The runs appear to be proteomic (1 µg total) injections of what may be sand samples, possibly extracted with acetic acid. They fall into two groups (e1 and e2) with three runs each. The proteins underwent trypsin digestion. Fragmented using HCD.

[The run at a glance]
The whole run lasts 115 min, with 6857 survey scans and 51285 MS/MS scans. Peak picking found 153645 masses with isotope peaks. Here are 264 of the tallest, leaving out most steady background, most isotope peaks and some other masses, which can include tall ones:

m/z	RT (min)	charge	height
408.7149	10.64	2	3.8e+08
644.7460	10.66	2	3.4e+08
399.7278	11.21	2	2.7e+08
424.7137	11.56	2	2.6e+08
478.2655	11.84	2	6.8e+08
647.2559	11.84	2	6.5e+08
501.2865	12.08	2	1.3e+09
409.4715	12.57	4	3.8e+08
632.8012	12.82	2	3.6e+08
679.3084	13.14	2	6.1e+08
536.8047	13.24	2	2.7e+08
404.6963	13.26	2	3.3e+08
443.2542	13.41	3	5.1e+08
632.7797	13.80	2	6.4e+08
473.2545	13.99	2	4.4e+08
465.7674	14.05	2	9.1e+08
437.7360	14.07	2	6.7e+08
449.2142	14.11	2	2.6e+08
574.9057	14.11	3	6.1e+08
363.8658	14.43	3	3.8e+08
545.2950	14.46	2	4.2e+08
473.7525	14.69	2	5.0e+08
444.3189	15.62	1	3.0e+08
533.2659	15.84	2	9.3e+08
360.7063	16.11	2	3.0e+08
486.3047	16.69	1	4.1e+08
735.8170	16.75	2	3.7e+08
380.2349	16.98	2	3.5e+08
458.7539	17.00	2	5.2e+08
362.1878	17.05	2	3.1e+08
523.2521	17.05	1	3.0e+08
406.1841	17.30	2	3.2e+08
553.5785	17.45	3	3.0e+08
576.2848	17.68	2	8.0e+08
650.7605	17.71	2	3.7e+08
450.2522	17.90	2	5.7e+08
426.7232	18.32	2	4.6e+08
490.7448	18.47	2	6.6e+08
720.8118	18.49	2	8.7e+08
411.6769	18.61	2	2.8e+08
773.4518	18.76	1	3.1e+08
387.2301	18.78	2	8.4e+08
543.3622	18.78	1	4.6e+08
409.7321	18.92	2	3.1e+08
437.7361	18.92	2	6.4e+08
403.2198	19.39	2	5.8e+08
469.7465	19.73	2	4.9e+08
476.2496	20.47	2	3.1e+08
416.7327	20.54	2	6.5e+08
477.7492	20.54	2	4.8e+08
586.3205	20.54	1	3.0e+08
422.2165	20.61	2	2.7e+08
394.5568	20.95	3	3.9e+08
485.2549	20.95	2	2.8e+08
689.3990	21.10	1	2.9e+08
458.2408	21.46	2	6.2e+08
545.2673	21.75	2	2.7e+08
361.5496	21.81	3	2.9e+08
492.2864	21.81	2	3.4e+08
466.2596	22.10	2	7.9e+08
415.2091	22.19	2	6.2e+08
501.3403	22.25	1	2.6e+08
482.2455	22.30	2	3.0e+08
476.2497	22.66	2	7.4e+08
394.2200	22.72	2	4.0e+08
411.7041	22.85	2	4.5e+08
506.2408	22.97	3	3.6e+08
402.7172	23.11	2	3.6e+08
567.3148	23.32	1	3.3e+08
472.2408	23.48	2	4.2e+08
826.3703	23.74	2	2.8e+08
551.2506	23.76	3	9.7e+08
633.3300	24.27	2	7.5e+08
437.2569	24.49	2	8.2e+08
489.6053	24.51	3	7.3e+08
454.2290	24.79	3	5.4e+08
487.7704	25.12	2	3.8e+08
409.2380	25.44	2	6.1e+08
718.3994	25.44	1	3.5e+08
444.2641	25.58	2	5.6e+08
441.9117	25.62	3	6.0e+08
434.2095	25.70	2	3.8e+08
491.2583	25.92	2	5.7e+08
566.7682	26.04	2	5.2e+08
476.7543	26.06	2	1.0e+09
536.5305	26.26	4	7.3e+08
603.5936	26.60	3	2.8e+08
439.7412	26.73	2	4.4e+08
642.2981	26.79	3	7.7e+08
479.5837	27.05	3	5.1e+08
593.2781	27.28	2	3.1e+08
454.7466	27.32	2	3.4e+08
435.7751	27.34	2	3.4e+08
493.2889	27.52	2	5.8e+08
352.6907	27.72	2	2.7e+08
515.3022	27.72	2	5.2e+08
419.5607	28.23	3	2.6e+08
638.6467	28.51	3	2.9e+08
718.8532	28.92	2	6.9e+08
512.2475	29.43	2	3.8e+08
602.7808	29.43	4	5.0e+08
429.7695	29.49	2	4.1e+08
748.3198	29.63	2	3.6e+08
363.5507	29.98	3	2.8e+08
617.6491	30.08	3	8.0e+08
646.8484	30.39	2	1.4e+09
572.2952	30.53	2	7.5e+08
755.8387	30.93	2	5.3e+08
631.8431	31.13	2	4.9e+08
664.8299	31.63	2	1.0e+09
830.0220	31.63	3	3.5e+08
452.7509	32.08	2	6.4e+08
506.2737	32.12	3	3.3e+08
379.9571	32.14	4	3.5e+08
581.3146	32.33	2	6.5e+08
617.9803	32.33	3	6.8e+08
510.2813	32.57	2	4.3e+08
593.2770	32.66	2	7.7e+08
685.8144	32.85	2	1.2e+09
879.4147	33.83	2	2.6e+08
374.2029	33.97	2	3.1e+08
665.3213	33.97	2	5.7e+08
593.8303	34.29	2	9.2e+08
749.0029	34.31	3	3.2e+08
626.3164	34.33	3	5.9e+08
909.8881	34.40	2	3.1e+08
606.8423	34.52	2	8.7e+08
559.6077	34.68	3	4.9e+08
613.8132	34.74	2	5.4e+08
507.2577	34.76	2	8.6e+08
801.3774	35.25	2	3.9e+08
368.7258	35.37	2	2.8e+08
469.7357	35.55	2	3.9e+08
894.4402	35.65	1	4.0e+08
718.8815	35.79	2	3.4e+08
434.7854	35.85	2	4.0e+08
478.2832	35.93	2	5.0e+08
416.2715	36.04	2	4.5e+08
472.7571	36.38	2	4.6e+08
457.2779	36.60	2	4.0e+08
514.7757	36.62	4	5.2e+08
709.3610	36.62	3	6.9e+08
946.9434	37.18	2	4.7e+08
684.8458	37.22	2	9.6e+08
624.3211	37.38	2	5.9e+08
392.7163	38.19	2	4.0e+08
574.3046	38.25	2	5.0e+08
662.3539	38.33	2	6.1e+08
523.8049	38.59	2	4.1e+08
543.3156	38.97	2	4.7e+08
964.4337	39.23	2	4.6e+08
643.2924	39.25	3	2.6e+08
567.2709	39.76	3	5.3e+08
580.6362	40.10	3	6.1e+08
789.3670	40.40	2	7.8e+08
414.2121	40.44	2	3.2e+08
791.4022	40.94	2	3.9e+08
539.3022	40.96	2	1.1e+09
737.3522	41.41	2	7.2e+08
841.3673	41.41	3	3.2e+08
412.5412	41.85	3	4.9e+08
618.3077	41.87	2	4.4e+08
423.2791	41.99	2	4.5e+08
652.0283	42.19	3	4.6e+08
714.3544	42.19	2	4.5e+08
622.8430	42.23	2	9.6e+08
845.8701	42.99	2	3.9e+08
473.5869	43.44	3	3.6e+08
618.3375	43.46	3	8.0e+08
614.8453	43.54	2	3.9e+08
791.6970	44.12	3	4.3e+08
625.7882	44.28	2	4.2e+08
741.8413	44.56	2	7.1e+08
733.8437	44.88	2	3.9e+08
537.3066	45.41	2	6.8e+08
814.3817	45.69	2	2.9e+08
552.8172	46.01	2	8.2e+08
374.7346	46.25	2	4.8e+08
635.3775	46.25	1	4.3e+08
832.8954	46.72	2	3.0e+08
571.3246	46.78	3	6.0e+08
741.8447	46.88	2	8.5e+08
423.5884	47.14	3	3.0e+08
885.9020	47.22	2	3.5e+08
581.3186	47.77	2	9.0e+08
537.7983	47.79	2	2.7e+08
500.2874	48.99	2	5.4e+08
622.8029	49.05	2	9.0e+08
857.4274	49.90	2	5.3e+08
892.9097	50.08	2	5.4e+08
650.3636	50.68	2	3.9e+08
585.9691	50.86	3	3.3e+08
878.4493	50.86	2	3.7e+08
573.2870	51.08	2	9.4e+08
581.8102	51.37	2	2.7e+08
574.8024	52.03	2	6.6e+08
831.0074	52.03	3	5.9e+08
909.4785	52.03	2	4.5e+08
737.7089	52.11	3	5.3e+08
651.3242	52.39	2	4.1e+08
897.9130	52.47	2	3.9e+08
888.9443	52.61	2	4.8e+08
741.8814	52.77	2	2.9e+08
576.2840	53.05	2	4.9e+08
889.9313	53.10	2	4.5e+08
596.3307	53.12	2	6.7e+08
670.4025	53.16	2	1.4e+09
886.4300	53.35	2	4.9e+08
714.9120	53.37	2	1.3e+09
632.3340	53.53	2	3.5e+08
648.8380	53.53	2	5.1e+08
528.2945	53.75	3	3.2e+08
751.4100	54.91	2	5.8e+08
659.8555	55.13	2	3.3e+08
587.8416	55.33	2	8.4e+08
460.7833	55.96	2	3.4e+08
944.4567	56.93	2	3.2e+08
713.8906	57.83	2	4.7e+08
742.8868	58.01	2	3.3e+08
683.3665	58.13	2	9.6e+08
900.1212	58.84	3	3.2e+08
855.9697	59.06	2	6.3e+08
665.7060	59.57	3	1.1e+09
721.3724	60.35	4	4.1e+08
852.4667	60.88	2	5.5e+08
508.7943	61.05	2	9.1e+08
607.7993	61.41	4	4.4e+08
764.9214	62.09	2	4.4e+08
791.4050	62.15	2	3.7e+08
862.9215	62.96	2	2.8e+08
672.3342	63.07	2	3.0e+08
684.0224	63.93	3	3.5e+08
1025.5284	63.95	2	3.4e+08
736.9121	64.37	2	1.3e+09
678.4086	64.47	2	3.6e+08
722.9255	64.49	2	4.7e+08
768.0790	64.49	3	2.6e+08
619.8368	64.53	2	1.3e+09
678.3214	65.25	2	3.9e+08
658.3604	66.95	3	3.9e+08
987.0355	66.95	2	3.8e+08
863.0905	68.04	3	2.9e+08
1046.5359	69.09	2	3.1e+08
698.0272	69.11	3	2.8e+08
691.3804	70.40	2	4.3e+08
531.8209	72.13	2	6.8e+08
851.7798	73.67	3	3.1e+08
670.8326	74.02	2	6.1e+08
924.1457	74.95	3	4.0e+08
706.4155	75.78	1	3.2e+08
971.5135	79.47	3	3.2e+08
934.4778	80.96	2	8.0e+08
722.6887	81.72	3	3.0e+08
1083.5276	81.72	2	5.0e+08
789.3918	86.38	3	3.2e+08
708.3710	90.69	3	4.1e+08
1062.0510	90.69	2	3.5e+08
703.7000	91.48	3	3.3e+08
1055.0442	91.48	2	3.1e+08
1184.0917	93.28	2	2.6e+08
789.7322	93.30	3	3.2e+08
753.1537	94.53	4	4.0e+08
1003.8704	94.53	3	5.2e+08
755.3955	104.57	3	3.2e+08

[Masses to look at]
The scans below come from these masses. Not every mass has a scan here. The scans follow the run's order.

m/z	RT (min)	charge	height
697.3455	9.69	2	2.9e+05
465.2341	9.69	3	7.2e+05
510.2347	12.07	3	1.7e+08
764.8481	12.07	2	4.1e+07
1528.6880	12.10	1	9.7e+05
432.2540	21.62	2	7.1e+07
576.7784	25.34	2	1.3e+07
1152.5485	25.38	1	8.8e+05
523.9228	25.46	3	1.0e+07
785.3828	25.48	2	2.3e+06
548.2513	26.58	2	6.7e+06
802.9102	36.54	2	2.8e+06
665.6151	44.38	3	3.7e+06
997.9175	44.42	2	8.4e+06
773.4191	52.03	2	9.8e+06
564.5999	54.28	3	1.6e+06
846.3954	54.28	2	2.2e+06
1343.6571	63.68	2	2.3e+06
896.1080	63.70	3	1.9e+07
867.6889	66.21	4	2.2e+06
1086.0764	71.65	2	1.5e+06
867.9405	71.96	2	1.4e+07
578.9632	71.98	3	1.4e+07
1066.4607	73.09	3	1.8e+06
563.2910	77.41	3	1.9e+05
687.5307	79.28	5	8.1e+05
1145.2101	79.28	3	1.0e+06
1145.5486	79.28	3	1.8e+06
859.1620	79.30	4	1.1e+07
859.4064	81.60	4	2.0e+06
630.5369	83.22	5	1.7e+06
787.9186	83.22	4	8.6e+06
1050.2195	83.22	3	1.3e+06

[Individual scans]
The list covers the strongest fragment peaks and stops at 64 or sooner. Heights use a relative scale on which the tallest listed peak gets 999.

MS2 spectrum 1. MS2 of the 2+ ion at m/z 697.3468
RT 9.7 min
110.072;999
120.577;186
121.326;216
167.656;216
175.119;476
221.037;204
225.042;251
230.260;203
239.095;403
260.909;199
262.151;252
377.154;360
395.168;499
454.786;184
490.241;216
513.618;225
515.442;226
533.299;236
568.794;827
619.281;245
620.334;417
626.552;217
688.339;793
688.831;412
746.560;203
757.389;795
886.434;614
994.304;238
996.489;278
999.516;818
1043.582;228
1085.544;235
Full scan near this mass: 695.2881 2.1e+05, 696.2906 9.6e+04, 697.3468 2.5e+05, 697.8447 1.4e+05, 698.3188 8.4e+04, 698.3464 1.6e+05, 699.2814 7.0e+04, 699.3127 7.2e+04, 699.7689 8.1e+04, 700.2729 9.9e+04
Identified fragments:
175.119	y1 +R
262.151	y2 +S
533.299	y5 +SAI
620.334	y6 +S
757.389	y7 +H
886.434	y8 +E
999.516	y9 +L
568.794	y10(2+) +H
395.168	b3 +EQH
377.154	b3-H2O
490.241	b4-H2O
619.281	b5-H2O
688.339	precursor-H2O(2+)
688.831	precursor-NH3(2+)
110.072	imm. H
Call: EQHLEHSSAISR
Posterior probability: 99%

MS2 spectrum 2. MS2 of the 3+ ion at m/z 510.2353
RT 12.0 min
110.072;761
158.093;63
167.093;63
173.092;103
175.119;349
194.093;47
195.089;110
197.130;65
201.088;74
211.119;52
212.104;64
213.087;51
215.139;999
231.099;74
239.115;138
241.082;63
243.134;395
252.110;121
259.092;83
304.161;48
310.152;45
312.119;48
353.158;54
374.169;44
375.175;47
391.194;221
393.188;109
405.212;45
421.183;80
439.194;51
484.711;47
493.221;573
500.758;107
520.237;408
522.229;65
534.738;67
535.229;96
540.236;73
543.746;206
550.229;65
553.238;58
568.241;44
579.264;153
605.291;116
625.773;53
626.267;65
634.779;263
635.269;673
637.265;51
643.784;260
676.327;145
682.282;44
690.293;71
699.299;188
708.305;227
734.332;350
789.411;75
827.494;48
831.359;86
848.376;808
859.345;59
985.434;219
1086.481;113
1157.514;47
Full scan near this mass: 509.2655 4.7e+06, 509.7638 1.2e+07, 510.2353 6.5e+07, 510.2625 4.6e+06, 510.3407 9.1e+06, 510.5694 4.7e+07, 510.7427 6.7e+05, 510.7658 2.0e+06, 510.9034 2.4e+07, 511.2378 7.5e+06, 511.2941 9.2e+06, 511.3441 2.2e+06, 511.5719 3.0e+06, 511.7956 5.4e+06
Identified fragments:
175.119	y1 +R
304.161	y2 +E
391.194	y3 +S
520.237	y4 +E
635.269	y5 +D
734.332	y6 +V
848.376	y7 +N
985.434	y8 +H
493.221	y8(2+)
1086.481	y9 +T
543.746	y9(2+)
1157.514	y10 +A
579.264	y10(2+)
643.784	y11(2+) +E
708.305	y12(2+) +E
243.134	b2 +LE
158.093	y1-NH3
374.169	y3-NH3
252.110	y4-NH3(2+)
484.711	y8-NH3(2+)
534.738	y9-H2O(2+)
535.229	y9-NH3(2+)
634.779	y11-H2O(2+)
699.299	y12-H2O(2+)
215.139	a2
173.092	internal-AT
201.088	internal-EA
211.119	internal-TH-CO
231.099	internal-EE-CO
239.115	internal-TH
241.082	internal-EE-H2O
259.092	internal-EE
310.152	internal-ATH
353.158	internal-THN
439.194	internal-EATH
110.072	imm. H
Call: LEEATHNVDESER
Posterior probability: 99%
Probably mixed in: QTIAAETER (2+, m/z 509.76): y3 405.212, y5 605.291, y6 676.327, y7 789.411

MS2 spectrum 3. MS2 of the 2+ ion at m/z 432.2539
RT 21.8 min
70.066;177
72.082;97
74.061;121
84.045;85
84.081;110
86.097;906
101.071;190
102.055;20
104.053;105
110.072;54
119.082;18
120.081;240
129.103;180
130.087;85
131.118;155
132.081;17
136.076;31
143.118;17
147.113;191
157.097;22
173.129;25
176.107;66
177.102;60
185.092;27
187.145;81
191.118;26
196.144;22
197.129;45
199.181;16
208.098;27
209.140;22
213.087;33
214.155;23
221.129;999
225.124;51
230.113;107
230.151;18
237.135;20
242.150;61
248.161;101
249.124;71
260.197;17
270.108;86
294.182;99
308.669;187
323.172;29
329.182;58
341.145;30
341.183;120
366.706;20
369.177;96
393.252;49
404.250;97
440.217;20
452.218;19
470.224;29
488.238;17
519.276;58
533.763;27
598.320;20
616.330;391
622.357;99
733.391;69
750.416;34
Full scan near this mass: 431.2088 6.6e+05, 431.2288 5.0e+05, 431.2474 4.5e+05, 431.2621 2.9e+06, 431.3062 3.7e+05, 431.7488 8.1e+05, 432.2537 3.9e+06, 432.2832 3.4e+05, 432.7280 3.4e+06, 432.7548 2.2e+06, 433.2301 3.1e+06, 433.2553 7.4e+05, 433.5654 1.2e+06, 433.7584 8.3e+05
Identified fragments:
147.113	y1 +K
294.182	y2 +F
393.252	y3 +V
622.357	y5 +TQ
750.416	y6 +Q
242.150	b2 +LQ
129.103	y1-H2O
130.087	y1-NH3
733.391	y6-NH3
366.706	y6-H2O(2+)
225.124	b2-NH3
214.155	a2
329.182	internal-TQV
72.082	imm. V
74.061	imm. T
84.045	imm. Q-NH3
84.081	imm. K-NH3
86.097	imm. L/I
101.071	imm. Q
120.081	imm. F
Call: LQTQVFK
Posterior probability: 70%

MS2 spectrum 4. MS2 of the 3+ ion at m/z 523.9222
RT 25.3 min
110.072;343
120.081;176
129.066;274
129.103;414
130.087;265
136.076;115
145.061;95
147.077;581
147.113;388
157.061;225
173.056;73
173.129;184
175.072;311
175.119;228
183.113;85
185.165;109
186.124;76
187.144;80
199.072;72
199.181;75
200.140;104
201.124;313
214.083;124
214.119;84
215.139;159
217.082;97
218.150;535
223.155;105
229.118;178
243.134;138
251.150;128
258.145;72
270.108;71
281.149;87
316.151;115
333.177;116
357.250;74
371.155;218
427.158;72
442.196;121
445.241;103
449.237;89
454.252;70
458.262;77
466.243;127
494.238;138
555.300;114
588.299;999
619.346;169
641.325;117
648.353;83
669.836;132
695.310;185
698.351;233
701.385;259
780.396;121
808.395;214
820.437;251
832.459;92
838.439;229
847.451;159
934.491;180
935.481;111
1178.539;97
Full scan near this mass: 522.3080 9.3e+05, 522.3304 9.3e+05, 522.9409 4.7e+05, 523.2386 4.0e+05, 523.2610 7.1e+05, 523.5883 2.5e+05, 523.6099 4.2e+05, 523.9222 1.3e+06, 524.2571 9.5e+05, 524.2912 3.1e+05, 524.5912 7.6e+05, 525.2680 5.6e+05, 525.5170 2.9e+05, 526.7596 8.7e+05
Identified fragments:
147.113	y1 +K
218.150	y2 +A
333.177	y3 +D
588.299	y6 +PSA
701.385	y7 +I
838.439	y8 +H
555.300	y11(2+) +GTI
641.325	y13(2+) +GD
669.836	y14(2+) +G
698.351	y15(2+) +G
175.072	b2 +SS
129.103	y1-H2O
130.087	y1-NH3
200.140	y2-H2O
201.124	y2-NH3
316.151	y3-NH3
820.437	y8-H2O
157.061	b2-H2O
214.083	b3-H2O
147.077	a2
145.061	internal-SG
173.056	internal-GD
187.144	internal-TI-CO
215.139	internal-TI
223.155	internal-IH-CO
251.150	internal-IH
371.155	internal-PSAD
442.196	internal-PSADA
110.072	imm. H
Call: SSGGGDGTIHIPSADAK
Posterior probability: 99%

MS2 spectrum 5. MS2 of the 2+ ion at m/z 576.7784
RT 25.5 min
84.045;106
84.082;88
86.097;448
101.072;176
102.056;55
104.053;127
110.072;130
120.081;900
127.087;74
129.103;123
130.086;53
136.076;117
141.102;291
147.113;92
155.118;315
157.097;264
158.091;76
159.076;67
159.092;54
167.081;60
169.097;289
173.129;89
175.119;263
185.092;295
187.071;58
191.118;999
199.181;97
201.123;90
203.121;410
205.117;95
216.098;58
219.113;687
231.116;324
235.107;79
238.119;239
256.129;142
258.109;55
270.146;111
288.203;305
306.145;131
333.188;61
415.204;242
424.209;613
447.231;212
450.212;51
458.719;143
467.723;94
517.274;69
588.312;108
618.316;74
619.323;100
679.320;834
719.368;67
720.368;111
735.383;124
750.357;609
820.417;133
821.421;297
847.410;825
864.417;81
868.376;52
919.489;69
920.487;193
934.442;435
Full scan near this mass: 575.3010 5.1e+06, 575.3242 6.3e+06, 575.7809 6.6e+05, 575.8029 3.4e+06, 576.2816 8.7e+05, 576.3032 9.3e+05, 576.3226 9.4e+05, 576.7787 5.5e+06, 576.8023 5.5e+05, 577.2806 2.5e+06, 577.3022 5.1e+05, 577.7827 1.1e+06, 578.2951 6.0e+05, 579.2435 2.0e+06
Identified fragments:
175.119	y1 +R
333.188	y3 +TG
447.231	y4 +N
679.320	y6 +TM
750.357	y7 +A
847.410	y8 +P
424.209	y8(2+)
934.442	y9 +S
467.723	y9(2+)
219.113	b2 +AF
306.145	b3 +S
158.091	y1-NH3
415.204	y8-H2O(2+)
458.719	y9-H2O(2+)
191.118	a2
141.102	internal-PA-CO
157.097	internal-SP-CO
159.076	internal-TG
167.081	internal-SP-H2O
169.097	internal-PA
185.092	internal-SP
216.098	internal-NT
235.107	internal-FS
238.119	internal-SPA-H2O
256.129	internal-SPA
270.146	internal-PAT
104.053	imm. M
120.081	imm. F
Call: AFSPATMNTGR
Posterior probability: 99%
Probably mixed in: VMVTTGGTDLR (2+, m/z 575.30): b2 231.116, y2 288.203, y6 618.316, y7 719.368, y8 820.417, y9 919.489

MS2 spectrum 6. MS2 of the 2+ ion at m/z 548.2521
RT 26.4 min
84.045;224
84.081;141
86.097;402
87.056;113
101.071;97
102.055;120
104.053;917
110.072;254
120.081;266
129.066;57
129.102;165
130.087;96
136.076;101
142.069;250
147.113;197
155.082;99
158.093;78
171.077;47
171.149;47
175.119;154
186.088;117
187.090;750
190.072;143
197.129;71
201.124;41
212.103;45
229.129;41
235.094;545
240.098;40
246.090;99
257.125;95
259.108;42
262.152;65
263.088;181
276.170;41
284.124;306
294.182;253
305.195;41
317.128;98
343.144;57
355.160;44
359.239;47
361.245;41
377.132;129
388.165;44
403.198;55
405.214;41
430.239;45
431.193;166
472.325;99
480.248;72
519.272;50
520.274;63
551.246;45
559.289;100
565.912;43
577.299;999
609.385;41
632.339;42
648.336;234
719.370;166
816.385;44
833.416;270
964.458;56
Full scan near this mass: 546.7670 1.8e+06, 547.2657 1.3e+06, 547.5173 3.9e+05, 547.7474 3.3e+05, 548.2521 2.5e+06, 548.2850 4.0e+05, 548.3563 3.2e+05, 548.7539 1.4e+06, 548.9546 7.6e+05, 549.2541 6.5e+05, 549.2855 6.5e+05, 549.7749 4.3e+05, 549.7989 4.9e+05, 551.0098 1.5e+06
Identified fragments:
147.113	y1 +K
294.182	y2 +F
480.248	y4 +GE
577.299	y5 +P
648.336	y6 +A
719.370	y7 +A
833.416	y8 +N
964.458	y9 +M
263.088	b2 +MM
377.132	b3 +N
129.102	y1-H2O
130.087	y1-NH3
276.170	y2-H2O
405.214	y3-H2O
559.289	y5-H2O
816.385	y8-NH3
235.094	a2
155.082	internal-PG
158.093	internal-NA-CO
186.088	internal-NA
246.090	internal-MN
257.125	internal-NAA
284.124	internal-PGE
317.128	internal-MNA
355.160	internal-APGE
388.165	internal-MNAA
431.193	internal-PGEF
84.045	imm. E-H2O
84.081	imm. K-NH3
87.056	imm. N
102.055	imm. E
104.053	imm. M
120.081	imm. F
Call: MMNAAPGEFK
Posterior probability: 99%

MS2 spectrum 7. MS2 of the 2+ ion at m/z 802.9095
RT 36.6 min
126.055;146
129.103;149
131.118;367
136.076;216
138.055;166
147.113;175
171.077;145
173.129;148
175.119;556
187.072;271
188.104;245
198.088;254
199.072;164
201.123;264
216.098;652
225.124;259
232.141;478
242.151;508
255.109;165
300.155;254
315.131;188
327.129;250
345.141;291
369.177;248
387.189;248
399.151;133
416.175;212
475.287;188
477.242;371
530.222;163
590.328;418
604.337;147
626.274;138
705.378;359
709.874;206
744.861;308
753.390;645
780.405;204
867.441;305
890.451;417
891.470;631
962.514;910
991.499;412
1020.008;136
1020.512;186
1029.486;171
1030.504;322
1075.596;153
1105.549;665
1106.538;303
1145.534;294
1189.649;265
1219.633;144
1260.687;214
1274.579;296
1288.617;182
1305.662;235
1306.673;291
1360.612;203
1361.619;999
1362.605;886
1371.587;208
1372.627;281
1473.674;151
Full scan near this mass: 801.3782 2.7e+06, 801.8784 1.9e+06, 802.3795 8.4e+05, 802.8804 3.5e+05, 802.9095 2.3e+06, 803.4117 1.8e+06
Identified fragments:
147.113	y1 +K
475.287	y4 +TNI
604.337	y5 +E
705.378	y6 +T
891.470	y8 +SV
962.514	y9 +A
1075.596	y10 +I
1189.649	y11 +N
1260.687	y12 +A
216.098	b2 +NT
345.141	b3 +E
416.175	b4 +A
530.222	b5 +N
129.103	y1-H2O
198.088	b2-H2O
199.072	b2-NH3
327.129	b3-H2O
399.151	b4-NH3
626.274	b6-NH3
188.104	a2
315.131	internal-EAN
Call: NTEANIASVTETNIK
Posterior probability: 99%

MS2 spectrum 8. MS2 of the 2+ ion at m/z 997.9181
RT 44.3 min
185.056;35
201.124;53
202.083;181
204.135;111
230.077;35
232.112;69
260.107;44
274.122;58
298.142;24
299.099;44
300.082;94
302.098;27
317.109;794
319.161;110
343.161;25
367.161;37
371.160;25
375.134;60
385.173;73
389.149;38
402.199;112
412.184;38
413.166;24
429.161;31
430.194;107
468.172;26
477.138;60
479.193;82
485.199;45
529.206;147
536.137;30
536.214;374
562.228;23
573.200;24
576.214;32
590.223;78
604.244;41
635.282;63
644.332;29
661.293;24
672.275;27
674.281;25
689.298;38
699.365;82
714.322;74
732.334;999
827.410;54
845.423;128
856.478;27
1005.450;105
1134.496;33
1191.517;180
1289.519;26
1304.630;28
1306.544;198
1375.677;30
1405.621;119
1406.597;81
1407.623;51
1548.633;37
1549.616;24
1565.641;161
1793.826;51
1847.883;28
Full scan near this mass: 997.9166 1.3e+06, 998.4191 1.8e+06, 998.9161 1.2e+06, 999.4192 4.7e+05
Identified fragments:
204.135	y2 +GK
319.161	y3 +D
479.193	y4 +C[Carbamidomethyl]
536.214	y5 +G
635.282	y6 +V
732.334	y7 +P
845.423	y8 +L
1005.450	y9 +C[Carbamidomethyl]
1134.496	y10 +E
1191.517	y11 +G
1306.544	y12 +D
1405.621	y13 +V
1565.641	y14 +C[Carbamidomethyl]
202.083	b2 +SN
317.109	b3 +D
430.194	b4 +I
590.223	b5 +C[Carbamidomethyl]
689.298	b6 +V
714.322	y7-H2O
827.410	y8-H2O
1289.519	y12-NH3
185.056	b2-NH3
299.099	b3-H2O
300.082	b3-NH3
412.184	b4-H2O
413.166	b4-NH3
573.200	b5-NH3
402.199	a4
562.228	a5
230.077	internal-ND
232.112	internal-C[Carbamidomethyl]V-CO
260.107	internal-C[Carbamidomethyl]V
274.122	internal-IC[Carbamidomethyl]
302.098	internal-DGE
343.161	internal-NDI
375.134	internal-C[Carbamidomethyl]VD
389.149	internal-DIC[Carbamidomethyl]
529.206	internal-PVGC[Carbamidomethyl]D
Call: SNDIC[Carbamidomethyl]VDGEC[Carbamidomethyl]LPVGC[Carbamidomethyl]DGK
Posterior probability: 99%

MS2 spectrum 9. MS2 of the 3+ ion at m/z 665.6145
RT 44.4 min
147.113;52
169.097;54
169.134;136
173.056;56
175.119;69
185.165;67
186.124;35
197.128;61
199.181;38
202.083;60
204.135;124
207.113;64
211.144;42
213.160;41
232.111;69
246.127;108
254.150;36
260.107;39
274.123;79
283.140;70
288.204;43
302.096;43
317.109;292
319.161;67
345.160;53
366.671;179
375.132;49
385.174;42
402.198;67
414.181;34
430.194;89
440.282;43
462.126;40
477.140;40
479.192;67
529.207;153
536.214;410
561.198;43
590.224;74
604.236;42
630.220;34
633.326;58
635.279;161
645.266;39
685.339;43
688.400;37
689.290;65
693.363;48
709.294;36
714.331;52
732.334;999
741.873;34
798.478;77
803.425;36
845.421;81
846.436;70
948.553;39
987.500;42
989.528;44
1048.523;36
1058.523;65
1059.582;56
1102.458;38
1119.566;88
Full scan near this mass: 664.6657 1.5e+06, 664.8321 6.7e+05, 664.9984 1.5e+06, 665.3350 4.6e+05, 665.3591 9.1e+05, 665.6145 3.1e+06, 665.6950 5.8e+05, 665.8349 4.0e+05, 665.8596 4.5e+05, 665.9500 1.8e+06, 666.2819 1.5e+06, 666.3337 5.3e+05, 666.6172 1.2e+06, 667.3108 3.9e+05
Same neutral mass as scan 8, in a different charge state and at about the same time. Shared peaks include scan 8's b6, y2, y3, y4, y5, y6, y7 and y8.
Identified fragments:
147.113	y1 +K
204.135	y2 +G
319.161	y3 +D
479.192	y4 +C[Carbamidomethyl]
536.214	y5 +G
635.279	y6 +V
732.334	y7 +P
366.671	y7(2+)
845.421	y8 +L
202.083	b2 +SN
317.109	b3 +D
430.194	b4 +I
590.224	b5 +C[Carbamidomethyl]
689.290	b6 +V
186.124	y2-H2O
714.331	y7-H2O
645.266	y12-NH3(2+)
402.198	a4
169.134	internal-PV-CO
173.056	internal-DG
197.128	internal-PV
211.144	internal-LP
232.111	internal-C[Carbamidomethyl]V-CO
246.127	internal-IC[Carbamidomethyl]-CO
254.150	internal-PVG
260.107	internal-C[Carbamidomethyl]V
274.123	internal-IC[Carbamidomethyl]
302.096	internal-DGE
375.132	internal-C[Carbamidomethyl]VD
414.181	internal-PVGC[Carbamidomethyl]
462.126	internal-DGEC[Carbamidomethyl]
529.207	internal-PVGC[Carbamidomethyl]D
Call: SNDIC[Carbamidomethyl]VDGEC[Carbamidomethyl]LPVGC[Carbamidomethyl]DGK
Posterior probability: 99%

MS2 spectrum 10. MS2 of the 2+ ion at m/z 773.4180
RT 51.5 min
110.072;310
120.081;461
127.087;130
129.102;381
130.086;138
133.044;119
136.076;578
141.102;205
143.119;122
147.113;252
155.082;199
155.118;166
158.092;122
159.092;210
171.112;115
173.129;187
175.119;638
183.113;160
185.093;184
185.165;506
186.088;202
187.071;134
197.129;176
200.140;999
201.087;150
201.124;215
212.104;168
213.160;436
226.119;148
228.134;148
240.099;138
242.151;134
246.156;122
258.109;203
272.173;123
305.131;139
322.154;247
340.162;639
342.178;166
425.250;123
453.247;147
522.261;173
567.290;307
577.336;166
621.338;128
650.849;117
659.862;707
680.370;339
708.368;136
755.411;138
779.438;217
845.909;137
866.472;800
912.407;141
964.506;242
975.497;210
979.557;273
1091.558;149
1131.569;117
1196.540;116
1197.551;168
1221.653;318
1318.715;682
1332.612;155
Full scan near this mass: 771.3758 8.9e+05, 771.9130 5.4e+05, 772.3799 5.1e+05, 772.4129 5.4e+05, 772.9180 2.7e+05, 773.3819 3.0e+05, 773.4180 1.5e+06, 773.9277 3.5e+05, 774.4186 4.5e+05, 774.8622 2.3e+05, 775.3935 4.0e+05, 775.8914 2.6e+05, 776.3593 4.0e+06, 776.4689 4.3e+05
Identified fragments:
175.119	y1 +R
246.156	y2 +A
779.438	y7
1221.653	y12
1318.715	y13 +P
659.862	y13(2+)
228.134	b2 +NI
567.290	b6
680.370	b7 +I
866.472	b9 +SV
979.557	b10 +L
158.092	y1-NH3
650.849	y13-H2O(2+)
200.140	a2
212.104	internal-PGG
340.162	internal-PGGQ
453.247	internal-PGGQI
136.076	imm. Y
Call: NIPGGQISVLSYAAR
Posterior probability: 90%

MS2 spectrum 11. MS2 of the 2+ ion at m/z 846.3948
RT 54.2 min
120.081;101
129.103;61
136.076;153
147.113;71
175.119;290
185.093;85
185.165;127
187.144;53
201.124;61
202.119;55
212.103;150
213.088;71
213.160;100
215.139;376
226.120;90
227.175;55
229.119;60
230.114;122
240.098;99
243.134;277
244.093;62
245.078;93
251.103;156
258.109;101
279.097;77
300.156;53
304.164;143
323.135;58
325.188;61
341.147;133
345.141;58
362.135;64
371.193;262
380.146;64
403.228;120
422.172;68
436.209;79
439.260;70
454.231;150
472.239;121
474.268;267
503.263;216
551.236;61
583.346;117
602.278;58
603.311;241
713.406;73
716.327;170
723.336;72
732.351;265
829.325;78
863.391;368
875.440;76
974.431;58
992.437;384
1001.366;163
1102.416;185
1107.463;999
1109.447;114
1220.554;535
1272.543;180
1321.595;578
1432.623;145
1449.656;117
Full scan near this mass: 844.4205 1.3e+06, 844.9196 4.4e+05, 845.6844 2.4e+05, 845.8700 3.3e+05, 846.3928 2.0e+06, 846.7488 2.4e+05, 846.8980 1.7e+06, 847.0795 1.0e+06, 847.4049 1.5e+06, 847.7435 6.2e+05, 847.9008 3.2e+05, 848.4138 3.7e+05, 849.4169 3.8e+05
Identified fragments:
175.119	y1 +R
304.164	y2 +E
403.228	y3 +V
474.268	y4 +A
603.311	y5 +E
732.351	y6 +E
863.391	y7 +M
992.437	y8 +E
1107.463	y9 +D
1220.554	y10 +L
1321.595	y11 +T
1449.656	y12 +Q
243.134	b2 +LE
371.193	b3 +Q
472.239	b4 +T
974.431	y8-H2O
1432.623	y12-NH3
716.327	y12-H2O(2+)
454.231	b4-H2O
215.139	a2
201.124	internal-LD-CO
202.119	internal-QT-CO
212.103	internal-QT-H2O
229.119	internal-LD
230.114	internal-QT
240.098	internal-EQ-H2O
245.078	internal-DE
258.109	internal-EQ
300.156	internal-EAV
Call: LEQTLDEMEEAVER
Posterior probability: 99%

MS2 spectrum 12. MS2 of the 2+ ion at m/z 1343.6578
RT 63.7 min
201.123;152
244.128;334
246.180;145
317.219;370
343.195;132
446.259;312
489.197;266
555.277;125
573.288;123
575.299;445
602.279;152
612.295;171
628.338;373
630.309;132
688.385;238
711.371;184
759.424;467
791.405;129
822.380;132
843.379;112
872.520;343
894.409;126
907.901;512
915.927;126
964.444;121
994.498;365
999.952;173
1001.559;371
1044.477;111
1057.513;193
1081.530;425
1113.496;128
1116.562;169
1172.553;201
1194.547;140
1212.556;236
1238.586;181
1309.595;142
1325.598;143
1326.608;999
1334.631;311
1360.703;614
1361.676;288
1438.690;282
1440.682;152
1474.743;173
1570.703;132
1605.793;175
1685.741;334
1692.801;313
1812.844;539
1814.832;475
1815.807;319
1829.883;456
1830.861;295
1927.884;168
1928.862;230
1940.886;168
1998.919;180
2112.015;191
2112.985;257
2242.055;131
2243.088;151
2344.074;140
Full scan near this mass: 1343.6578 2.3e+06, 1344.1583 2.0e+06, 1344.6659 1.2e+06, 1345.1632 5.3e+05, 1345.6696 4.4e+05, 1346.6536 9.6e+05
Identified fragments:
246.180	y2 +VK
317.219	y3 +A
446.259	y4 +E
575.299	y5 +E
688.385	y6 +L
759.424	y7 +A
872.520	y8 +I
1001.559	y9 +E
1116.562	y10 +D
1360.703	y12 +PF
1474.743	y13 +N
1605.793	y14 +M
1692.801	y15 +S
1829.883	y16 +H
1057.513	y19(2+) +GVQ
2243.088	y20 +E
2344.074	y21 +T
1172.553	y21(2+)
244.128	b3 +SGV
343.195	b4 +V
573.288	b6 +TE
630.309	b7 +G
994.498	b10 +VQH
1081.530	b11 +S
1212.556	b12 +M
1326.608	b13 +N
1570.703	b15 +PF
1685.741	b16 +D
843.379	b16(2+)
1814.832	b17 +E
907.901	b17(2+)
1927.884	b18 +I
964.444	b18(2+)
1998.919	b19 +A
999.952	b19(2+)
2112.015	b20 +L
1812.844	y16-NH3
1940.886	y17-NH3
555.277	b6-H2O
612.295	b7-H2O
711.371	b8-H2O
1194.547	b12-H2O
1309.595	b13-NH3
1334.631	precursor-H2O(2+)
201.123	internal-VT
489.197	internal-PFDE
602.279	internal-PFDEI
Call: SGVVTEGVQHSMNPFDEIALEEAVK
Posterior probability: 99%

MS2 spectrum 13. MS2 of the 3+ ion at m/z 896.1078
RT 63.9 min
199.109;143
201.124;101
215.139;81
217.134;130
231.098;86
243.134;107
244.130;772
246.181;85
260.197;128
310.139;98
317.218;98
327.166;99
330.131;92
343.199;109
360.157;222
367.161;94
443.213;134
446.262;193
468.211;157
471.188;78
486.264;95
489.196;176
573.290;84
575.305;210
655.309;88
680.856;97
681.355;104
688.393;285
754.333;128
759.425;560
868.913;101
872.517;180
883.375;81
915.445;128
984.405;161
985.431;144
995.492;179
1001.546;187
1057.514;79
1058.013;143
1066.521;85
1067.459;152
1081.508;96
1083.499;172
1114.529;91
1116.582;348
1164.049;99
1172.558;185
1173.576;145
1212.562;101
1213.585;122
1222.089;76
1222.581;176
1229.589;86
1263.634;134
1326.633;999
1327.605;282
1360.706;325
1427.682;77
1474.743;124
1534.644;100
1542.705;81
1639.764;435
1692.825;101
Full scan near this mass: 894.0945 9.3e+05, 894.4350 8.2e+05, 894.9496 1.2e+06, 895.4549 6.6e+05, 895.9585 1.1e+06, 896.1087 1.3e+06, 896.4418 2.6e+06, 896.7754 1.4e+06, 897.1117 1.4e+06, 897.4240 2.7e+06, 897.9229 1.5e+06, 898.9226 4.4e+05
Same neutral mass as scan 12, at another charge and at about the same time. The peaks in common include scan 12's y8, y9, y10, y12, y13, y15, y19(2+) and y21(2+).
Identified fragments:
246.181	y2 +VK
317.218	y3 +A
446.262	y4 +E
575.305	y5 +E
688.393	y6 +L
759.425	y7 +A
872.517	y8 +I
1001.546	y9 +E
1116.582	y10 +D
1263.634	y11 +F
1360.706	y12 +P
680.856	y12(2+)
1474.743	y13 +N
1692.825	y15 +SM
915.445	y16(2+) +H
1057.514	y19(2+) +GVQ
1172.558	y21(2+) +TE
1222.089	y22(2+) +V
244.130	b3 +SGV
343.199	b4 +V
573.290	b6 +TE
1212.562	b12
1326.633	b13 +N
1164.049	y21-NH3(2+)
1213.585	y22-NH3(2+)
201.124	internal-VT
215.139	internal-EI-CO
231.098	internal-TE
243.134	internal-EI
330.131	internal-EEA
360.157	internal-PFD
443.213	internal-ALEE
489.196	internal-PFDE
681.355	y12(2+) M+1
1058.013	y19(2+) M+1
1222.581	y22(2+) M+1
Call: SGVVTEGVQHSMNPFDEIALEEAVK
Posterior probability: 99%

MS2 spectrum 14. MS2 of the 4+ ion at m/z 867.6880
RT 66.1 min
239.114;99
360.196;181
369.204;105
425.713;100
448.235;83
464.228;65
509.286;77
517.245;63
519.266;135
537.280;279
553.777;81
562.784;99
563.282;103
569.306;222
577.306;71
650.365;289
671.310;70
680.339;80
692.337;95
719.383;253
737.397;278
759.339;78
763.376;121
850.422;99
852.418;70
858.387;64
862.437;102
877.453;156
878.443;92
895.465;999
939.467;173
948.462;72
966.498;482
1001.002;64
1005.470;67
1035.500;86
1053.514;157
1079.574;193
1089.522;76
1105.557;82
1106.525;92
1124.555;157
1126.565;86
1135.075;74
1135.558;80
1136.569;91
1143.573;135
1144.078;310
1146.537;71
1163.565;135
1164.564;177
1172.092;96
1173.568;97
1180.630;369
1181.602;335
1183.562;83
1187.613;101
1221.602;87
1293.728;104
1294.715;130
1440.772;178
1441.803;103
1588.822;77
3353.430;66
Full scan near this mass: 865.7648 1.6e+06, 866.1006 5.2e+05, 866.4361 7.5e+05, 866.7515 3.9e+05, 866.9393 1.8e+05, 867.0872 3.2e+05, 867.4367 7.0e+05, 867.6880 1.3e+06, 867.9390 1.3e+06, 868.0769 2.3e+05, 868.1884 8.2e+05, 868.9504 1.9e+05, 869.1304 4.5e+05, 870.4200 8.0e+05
Identified fragments:
569.306	y5
895.465	y8 +PTQ
448.235	y8(2+)
966.498	y9 +A
1079.574	y10 +L
1180.630	y11 +T
1293.728	y12 +I
1440.772	y13 +F
1143.573	y21(2+)
1172.092	y22(2+) +G
239.114	b2 +HT
537.280	b6
650.365	b7 +L
737.397	b8 +S
369.204	b8(2+)
939.467	b10 +MA
1053.514	b11 +N
1124.555	b12 +A
562.784	b12(2+)
680.339	y6-NH3
877.453	y8-H2O
878.443	y8-NH3
1135.075	y21-NH3(2+)
519.266	b6-H2O
719.383	b8-H2O
360.196	b8-H2O(2+)
850.422	b9-H2O
425.713	b9-H2O(2+)
1035.500	b11-H2O
1106.525	b12-H2O
553.777	b12-H2O(2+)
1163.565	b13-H2O
1164.564	b13-NH3
1005.470	b21-NH3(2+)
1135.558	b23-NH3(2+)
509.286	a6
464.228	internal-PTQH
577.306	internal-PTQHL
692.337	internal-PTQHLD
563.282	b12(2+) M+1
1144.078	y21(2+) M+1
Call: HTGAGILSMANAGPNTNGSQFFITLAPTQHLDGK selected as M+1
Posterior probability: 85%

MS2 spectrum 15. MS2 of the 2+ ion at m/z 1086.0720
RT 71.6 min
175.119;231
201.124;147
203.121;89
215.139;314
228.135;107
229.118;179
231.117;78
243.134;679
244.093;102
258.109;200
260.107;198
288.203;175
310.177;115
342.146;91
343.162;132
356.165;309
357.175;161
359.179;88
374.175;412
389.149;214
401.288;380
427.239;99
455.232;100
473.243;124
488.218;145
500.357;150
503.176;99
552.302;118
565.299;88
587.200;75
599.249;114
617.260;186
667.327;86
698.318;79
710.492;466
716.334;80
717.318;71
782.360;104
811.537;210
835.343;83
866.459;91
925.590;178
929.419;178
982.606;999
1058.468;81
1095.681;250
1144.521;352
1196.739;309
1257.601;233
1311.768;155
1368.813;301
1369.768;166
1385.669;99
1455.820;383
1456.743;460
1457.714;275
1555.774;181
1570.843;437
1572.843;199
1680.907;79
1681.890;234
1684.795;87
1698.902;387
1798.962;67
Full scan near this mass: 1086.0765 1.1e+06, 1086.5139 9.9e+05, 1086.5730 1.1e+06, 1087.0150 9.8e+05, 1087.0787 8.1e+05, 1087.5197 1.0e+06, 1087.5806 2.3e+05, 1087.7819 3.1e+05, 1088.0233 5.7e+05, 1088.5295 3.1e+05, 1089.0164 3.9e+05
Identified fragments:
175.119	y1 +R
288.203	y2 +L
401.288	y3 +L
500.357	y4 +V
710.492	y6 +PL
811.537	y7 +T
925.590	y8 +N
982.606	y9 +G
1095.681	y10 +I
1196.739	y11 +T
1311.768	y12 +D
1455.820	y14 +SG
1570.843	y15 +D
1698.902	y16 +Q
243.134	b2 +EL
374.175	b3 +M
473.243	b4 +V
716.334	b6 +QD
1680.907	y16-H2O
1681.890	y16-NH3
356.165	b3-H2O
455.232	b4-H2O
698.318	b6-H2O
215.139	a2
203.121	internal-MV-CO
228.135	internal-VQ
231.117	internal-MV
244.093	internal-QD
343.162	internal-VQD
Call: ELMVQDSGDTIGNTPLVLLR
Posterior probability: 99%
Probably mixed in: EVMQEVAQLSQFDDELYK (2+, m/z 1086.51): b2 229.118, y2 310.177, b4 488.218, y4 552.302, b5 617.260, y5 667.327, y6 782.360, y9 1144.521, y10 1257.601, y11 1385.669, y13 1555.774

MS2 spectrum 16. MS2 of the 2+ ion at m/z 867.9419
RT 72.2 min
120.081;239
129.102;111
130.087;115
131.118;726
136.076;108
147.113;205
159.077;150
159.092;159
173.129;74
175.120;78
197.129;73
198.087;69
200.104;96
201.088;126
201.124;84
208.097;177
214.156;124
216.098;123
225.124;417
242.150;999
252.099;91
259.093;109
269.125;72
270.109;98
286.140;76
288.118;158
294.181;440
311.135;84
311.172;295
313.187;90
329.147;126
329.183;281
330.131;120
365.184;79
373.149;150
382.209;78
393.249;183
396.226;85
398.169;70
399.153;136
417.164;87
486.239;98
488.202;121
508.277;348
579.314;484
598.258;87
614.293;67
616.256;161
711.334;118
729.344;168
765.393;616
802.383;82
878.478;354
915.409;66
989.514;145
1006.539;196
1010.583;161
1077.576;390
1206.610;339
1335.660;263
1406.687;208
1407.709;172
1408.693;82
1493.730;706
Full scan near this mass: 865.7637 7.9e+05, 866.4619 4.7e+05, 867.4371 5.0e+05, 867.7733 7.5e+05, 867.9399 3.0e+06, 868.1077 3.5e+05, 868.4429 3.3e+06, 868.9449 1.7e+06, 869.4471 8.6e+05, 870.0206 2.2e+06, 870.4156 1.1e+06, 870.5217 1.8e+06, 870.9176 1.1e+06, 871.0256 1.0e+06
Identified fragments:
147.113	y1 +K
294.181	y2 +F
393.249	y3 +V
508.277	y4 +D
579.314	y5 +A
765.393	y6 +W
878.478	y7 +L
1006.539	y8 +Q
1077.576	y9 +A
1206.610	y10 +E
1335.660	y11 +E
1406.687	y12 +A
1493.730	y13 +S
242.150	b2 +LQ
329.183	b3 +S
729.344	b7
129.102	y1-H2O
130.087	y1-NH3
989.514	y8-NH3
225.124	b2-NH3
311.172	b3-H2O
382.209	b4-H2O
711.334	b7-H2O
214.156	a2
159.077	internal-SA
198.087	internal-QS-H2O
200.104	internal-AQ
201.088	internal-AE
216.098	internal-QS
259.093	internal-EE
270.109	internal-SAE-H2O
286.140	internal-ADV
288.118	internal-SAE
311.135	internal-EAQ-H2O
313.187	internal-AQL
329.147	internal-EAQ
330.131	internal-AEE
373.149	internal-WAD
417.164	internal-SAEE
120.081	imm. F
159.092	imm. W
Call: LQSAEEAQLWADVFK
Posterior probability: 99%

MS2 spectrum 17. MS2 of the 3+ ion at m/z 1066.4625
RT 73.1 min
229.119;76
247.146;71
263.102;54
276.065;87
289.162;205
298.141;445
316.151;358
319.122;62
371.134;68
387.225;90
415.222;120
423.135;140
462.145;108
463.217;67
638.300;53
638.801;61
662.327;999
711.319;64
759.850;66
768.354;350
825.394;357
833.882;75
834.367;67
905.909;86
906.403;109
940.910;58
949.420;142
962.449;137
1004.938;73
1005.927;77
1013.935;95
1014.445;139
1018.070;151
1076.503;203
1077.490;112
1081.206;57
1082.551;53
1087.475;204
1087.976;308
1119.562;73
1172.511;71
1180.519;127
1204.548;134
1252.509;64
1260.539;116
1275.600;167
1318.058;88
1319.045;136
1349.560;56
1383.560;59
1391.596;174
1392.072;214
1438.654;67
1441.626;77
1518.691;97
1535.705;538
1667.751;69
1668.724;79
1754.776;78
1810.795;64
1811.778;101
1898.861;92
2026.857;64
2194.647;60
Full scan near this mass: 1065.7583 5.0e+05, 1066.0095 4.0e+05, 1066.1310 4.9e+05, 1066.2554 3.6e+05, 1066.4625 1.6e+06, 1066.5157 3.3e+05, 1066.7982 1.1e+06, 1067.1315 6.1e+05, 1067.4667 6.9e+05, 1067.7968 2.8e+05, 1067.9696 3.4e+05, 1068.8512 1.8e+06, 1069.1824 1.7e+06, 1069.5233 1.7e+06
Identified fragments:
289.162	y2 +NR
662.327	y5 +PFE
825.394	y6 +Y
962.449	y7 +H
1076.503	y8 +N
1204.548	y9 +Q
1275.600	y10 +A
638.300	y10(2+)
1438.654	y11 +Y
1535.705	y12 +P
768.354	y12(2+)
833.882	y13(2+) +M
1810.795	y15 +GS
905.909	y15(2+)
949.420	y16(2+) +S
2026.857	y17 +E
1013.935	y17(2+)
1087.475	y18(2+) +F
1180.519	y19(2+) +W
1260.539	y20(2+) +C[Carbamidomethyl]
1318.058	y21(2+) +D
1391.596	y22(2+) +F
316.151	b3 +VSE
415.222	b4 +V
711.319	y11-NH3(2+)
1518.691	y12-NH3
759.850	y12-NH3(2+)
940.910	y16-NH3(2+)
1004.938	y17-H2O(2+)
298.141	b3-H2O
387.225	a4
229.119	internal-EV
247.146	internal-VF
263.102	internal-FD
276.065	internal-DC[Carbamidomethyl]
423.135	internal-FDC[Carbamidomethyl]
462.145	internal-DC[Carbamidomethyl]W
463.217	internal-SEVF
638.801	y10(2+) M+1
906.403	y15(2+) M+1
1014.445	y17(2+) M+1
1087.976	y18(2+) M+1
Call: VSEVFDC[Carbamidomethyl]WFESGSMPYAQNHYPFENR selected as M+1
Posterior probability: 99%

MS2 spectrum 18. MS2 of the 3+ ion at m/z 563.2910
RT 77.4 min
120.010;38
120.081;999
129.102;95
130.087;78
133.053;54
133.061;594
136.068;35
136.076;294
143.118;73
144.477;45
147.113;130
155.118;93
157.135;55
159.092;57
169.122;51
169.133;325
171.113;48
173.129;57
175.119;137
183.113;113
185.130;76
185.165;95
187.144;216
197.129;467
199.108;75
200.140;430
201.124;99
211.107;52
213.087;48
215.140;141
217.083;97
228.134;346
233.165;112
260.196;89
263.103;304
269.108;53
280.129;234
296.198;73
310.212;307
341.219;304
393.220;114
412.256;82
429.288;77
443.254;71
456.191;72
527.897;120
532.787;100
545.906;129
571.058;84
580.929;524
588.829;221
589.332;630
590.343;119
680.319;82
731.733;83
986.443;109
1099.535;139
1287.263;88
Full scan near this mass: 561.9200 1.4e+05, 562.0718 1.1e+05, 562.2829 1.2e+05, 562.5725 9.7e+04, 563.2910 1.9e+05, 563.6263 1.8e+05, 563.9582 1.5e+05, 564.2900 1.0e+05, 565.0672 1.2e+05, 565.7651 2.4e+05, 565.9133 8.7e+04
Identified fragments:
133.061	y1 +N
280.129	y2 +F
393.220	y3 +L
589.332	y5 +PV
228.134	b2 +NL
341.219	b3 +L
412.256	b4 +A
986.443	b9
1099.535	b10 +L
263.103	y2-NH3
211.107	b2-NH3
200.140	a2
157.135	internal-LA-CO
169.133	internal-PV-CO
185.130	internal-LA
197.129	internal-PV
217.083	internal-SE
310.212	internal-LPV
120.081	imm. F
Call: NLLASEEDNLPVLFN
Posterior probability: 99%

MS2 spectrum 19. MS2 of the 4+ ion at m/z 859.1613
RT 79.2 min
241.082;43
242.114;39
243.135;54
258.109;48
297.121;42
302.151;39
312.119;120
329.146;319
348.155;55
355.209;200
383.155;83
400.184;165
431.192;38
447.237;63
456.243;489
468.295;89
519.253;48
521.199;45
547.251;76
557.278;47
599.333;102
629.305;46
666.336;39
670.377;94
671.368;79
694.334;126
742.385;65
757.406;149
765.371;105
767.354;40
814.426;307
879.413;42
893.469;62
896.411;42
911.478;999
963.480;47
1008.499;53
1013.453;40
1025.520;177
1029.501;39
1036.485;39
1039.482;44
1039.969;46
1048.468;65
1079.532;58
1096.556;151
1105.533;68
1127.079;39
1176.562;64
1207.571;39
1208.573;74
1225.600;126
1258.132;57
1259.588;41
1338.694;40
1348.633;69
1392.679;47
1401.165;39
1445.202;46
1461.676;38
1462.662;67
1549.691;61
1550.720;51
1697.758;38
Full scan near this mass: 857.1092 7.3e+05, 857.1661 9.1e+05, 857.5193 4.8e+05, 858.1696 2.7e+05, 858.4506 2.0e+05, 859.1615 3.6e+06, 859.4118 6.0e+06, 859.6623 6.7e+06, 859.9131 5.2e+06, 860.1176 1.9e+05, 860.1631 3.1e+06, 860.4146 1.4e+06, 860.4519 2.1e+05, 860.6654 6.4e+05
Identified fragments:
355.209	y3 +HAK
468.295	y4 +L
599.333	y5 +M
670.377	y6 +A
757.406	y7 +S
814.426	y8 +G
911.478	y9 +P
456.243	y9(2+)
1025.520	y10 +N
1096.556	y11 +A
1225.600	y12 +E
1338.694	y13 +I
329.146	b3 +AQE
400.184	b4 +A
547.251	b5 +F
1048.468	b20(2+)
893.469	y9-H2O
447.237	y9-H2O(2+)
1008.499	y10-NH3
1079.532	y11-NH3
1208.573	y12-NH3
312.119	b3-NH3
383.155	b4-NH3
1039.969	b20-NH3(2+)
519.253	a5
242.114	internal-PGS
243.135	internal-IE
258.109	internal-QE
348.155	internal-EAF
557.278	internal-PGSAML
Call: AQEAFSNGDFDTALTHFTAAIEANPGSAMLHAK
Posterior probability: 90%

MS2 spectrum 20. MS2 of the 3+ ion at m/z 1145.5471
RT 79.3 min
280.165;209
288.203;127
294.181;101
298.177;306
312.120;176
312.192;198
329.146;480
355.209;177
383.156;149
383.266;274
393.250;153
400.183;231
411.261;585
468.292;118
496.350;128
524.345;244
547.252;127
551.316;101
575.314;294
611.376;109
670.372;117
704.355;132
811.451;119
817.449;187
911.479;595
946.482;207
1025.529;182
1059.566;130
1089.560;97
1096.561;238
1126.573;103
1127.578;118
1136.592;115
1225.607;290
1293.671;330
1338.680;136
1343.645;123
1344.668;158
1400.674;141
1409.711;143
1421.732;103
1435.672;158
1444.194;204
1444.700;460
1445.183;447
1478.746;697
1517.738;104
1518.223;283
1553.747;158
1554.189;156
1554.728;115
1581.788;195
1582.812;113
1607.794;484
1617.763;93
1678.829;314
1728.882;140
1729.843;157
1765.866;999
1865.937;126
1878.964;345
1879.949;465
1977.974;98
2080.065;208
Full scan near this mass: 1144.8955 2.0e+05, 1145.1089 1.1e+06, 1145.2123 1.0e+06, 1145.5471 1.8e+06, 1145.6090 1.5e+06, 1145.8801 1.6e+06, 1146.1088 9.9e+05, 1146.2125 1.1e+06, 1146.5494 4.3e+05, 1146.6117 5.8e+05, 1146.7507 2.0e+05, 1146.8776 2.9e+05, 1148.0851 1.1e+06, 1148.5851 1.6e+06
Identified fragments:
355.209	y3 +HAK
468.292	y4 +L
670.372	y6 +AM
911.479	y9 +PGS
1025.529	y10 +N
1096.561	y11 +A
1225.607	y12 +E
1338.680	y13 +I
1409.711	y14 +A
1581.788	y16 +TA
1728.882	y17 +F
1865.937	y18 +H
2080.065	y20 +LT
1126.573	y22(2+) +TA
1343.645	y26(2+)
1400.674	y27(2+) +N
1444.194	y28(2+) +S
1517.738	y29(2+) +F
1617.763	y31(2+) +EA
329.146	b3 +AQE
400.183	b4 +A
547.252	b5 +F
1435.672	y28-NH3(2+)
312.120	b3-NH3
383.156	b4-NH3
1444.700	y28(2+) M+1
Call: AQEAFSNGDFDTALTHFTAAIEANPGSAMLHAK selected as M+1
Posterior probability: 98%

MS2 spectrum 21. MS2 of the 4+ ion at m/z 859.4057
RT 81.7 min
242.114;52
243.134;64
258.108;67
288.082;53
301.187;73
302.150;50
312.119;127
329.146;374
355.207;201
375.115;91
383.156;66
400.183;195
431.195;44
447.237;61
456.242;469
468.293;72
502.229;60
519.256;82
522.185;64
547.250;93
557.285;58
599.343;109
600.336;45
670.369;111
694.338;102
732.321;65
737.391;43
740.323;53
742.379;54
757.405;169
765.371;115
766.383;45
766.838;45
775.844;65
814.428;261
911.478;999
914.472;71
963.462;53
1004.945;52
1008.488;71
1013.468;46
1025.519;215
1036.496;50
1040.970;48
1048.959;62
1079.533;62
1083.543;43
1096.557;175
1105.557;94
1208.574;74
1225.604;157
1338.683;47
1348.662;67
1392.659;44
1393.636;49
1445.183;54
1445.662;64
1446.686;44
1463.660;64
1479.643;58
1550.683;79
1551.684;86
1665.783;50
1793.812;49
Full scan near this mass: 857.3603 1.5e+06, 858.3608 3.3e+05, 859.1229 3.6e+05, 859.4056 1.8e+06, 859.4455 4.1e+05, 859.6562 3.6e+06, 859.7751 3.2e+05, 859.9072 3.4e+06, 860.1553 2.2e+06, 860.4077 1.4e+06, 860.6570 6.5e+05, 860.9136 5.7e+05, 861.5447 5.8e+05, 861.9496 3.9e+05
Relative to scan 19, this peptide measures about 0.98 Da heavier. The peaks in common include that scan's y7, y8, y9, y9(2+), y10, y11, y12 and y13. Moved by the same mass, divided by the ion's charge: scan 19's b20(2+) to 1048.959.
Identified fragments:
355.207	y3 +HAK
468.293	y4 +L
599.343	y5 +M
670.369	y6 +A
757.405	y7 +S
814.428	y8 +G
911.478	y9 +P
456.242	y9(2+)
1025.519	y10 +N
1096.557	y11 +A
1225.604	y12 +E
1338.683	y13 +I
963.462	y28(3+)
329.146	b3 +AQE
400.183	b4 +A
547.250	b5 +F
1048.959	b20(2+)
447.237	y9-H2O(2+)
1008.488	y10-NH3
1079.533	y11-NH3
1208.574	y12-NH3
1392.659	y27-NH3(2+)
312.119	b3-NH3
383.156	b4-NH3
1551.684	b15-H2O
1004.945	b19-NH3(2+)
519.256	a5
242.114	internal-PGS
243.134	internal-IE
258.108	internal-QE
288.082	internal-N[Deamidated]GD
375.115	internal-SN[Deamidated]GD
Call: AQEAFSN[Deamidated]GDFDTALTHFTAAIEANPGSAMLHAK
Posterior probability: 70%

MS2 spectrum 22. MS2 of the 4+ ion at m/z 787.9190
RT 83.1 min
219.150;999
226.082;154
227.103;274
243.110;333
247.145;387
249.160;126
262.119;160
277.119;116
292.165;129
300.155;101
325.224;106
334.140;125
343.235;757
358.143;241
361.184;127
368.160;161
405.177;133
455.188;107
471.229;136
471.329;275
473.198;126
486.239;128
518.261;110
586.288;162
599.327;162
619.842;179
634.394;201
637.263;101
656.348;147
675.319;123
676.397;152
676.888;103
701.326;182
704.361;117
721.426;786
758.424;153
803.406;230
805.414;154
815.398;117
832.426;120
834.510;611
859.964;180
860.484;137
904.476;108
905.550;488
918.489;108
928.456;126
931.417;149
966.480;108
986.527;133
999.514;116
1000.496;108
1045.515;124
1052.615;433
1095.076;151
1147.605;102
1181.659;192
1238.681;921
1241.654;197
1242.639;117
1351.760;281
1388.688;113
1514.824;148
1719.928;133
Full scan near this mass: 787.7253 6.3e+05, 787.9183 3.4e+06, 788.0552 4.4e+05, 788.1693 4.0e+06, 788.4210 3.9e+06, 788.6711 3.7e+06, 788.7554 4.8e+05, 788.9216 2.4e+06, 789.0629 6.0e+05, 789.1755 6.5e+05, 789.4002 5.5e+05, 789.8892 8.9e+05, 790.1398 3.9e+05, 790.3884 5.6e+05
Identified fragments:
343.235	y3 +PVK
471.329	y4 +K
634.394	y5 +Y
721.426	y6 +S
834.510	y7 +I
905.550	y8 +A
1052.615	y9 +F
1181.659	y10 +E
1238.681	y11 +G
619.842	y11(2+)
1351.760	y12 +L
1514.824	y13 +Y
859.964	y15(2+) +GF
1095.076	y19(2+)
247.145	b2 +VF
361.184	b3 +N
832.426	b7
325.224	y3-H2O
701.326	b6-H2O
815.398	b7-NH3
219.150	a2
227.103	internal-PE
243.110	internal-NQ
262.119	internal-FN
277.119	internal-EF
292.165	internal-YK
300.155	internal-LGE
334.140	internal-GEF
358.143	internal-PEM
368.160	internal-GFY
405.177	internal-GEFA
471.229	internal-PEMI
473.198	internal-NQTE
486.239	internal-KPEM
675.319	internal-PEMIGF
Call: VFNQTEIKPEMIGFYLGEFAISYKPVK
Posterior probability: 99%

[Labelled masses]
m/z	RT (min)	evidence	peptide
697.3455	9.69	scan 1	EQHLEHSSAISR
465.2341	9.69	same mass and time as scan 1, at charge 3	EQHLEHSSAISR
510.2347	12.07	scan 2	LEEATHNVDESER
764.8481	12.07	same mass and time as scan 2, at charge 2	LEEATHNVDESER
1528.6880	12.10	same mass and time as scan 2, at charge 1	LEEATHNVDESER
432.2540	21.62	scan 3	LQTQVFK (uncertain)
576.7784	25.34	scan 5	AFSPATMNTGR
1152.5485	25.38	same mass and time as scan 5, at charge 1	AFSPATMNTGR
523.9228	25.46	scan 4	SSGGGDGTIHIPSADAK
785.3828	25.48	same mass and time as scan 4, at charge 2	SSGGGDGTIHIPSADAK
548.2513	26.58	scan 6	MMNAAPGEFK
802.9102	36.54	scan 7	NTEANIASVTETNIK
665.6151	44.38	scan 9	SNDIC[Carbamidomethyl]VDGEC[Carbamidomethyl]LPVGC[Carbamidomethyl]DGK
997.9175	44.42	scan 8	SNDIC[Carbamidomethyl]VDGEC[Carbamidomethyl]LPVGC[Carbamidomethyl]DGK
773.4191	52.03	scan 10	NIPGGQISVLSYAAR
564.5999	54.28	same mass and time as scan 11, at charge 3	LEQTLDEMEEAVER
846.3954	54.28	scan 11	LEQTLDEMEEAVER
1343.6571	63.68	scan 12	SGVVTEGVQHSMNPFDEIALEEAVK
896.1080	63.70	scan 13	SGVVTEGVQHSMNPFDEIALEEAVK
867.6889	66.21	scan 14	HTGAGILSMANAGPNTNGSQFFITLAPTQHLDGK selected as M+1
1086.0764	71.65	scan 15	ELMVQDSGDTIGNTPLVLLR
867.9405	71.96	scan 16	LQSAEEAQLWADVFK
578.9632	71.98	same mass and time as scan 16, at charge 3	LQSAEEAQLWADVFK
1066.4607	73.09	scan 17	VSEVFDC[Carbamidomethyl]WFESGSMPYAQNHYPFENR selected as M+1
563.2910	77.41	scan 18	NLLASEEDNLPVLFN
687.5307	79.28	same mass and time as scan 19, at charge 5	AQEAFSNGDFDTALTHFTAAIEANPGSAMLHAK
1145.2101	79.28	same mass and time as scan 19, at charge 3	AQEAFSNGDFDTALTHFTAAIEANPGSAMLHAK
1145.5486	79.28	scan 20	AQEAFSNGDFDTALTHFTAAIEANPGSAMLHAK selected as M+1
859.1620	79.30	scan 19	AQEAFSNGDFDTALTHFTAAIEANPGSAMLHAK
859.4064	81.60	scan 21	AQEAFSN[Deamidated]GDFDTALTHFTAAIEANPGSAMLHAK (uncertain)
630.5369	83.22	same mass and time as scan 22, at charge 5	VFNQTEIKPEMIGFYLGEFAISYKPVK
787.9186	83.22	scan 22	VFNQTEIKPEMIGFYLGEFAISYKPVK
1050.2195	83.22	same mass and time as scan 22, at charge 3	VFNQTEIKPEMIGFYLGEFAISYKPVK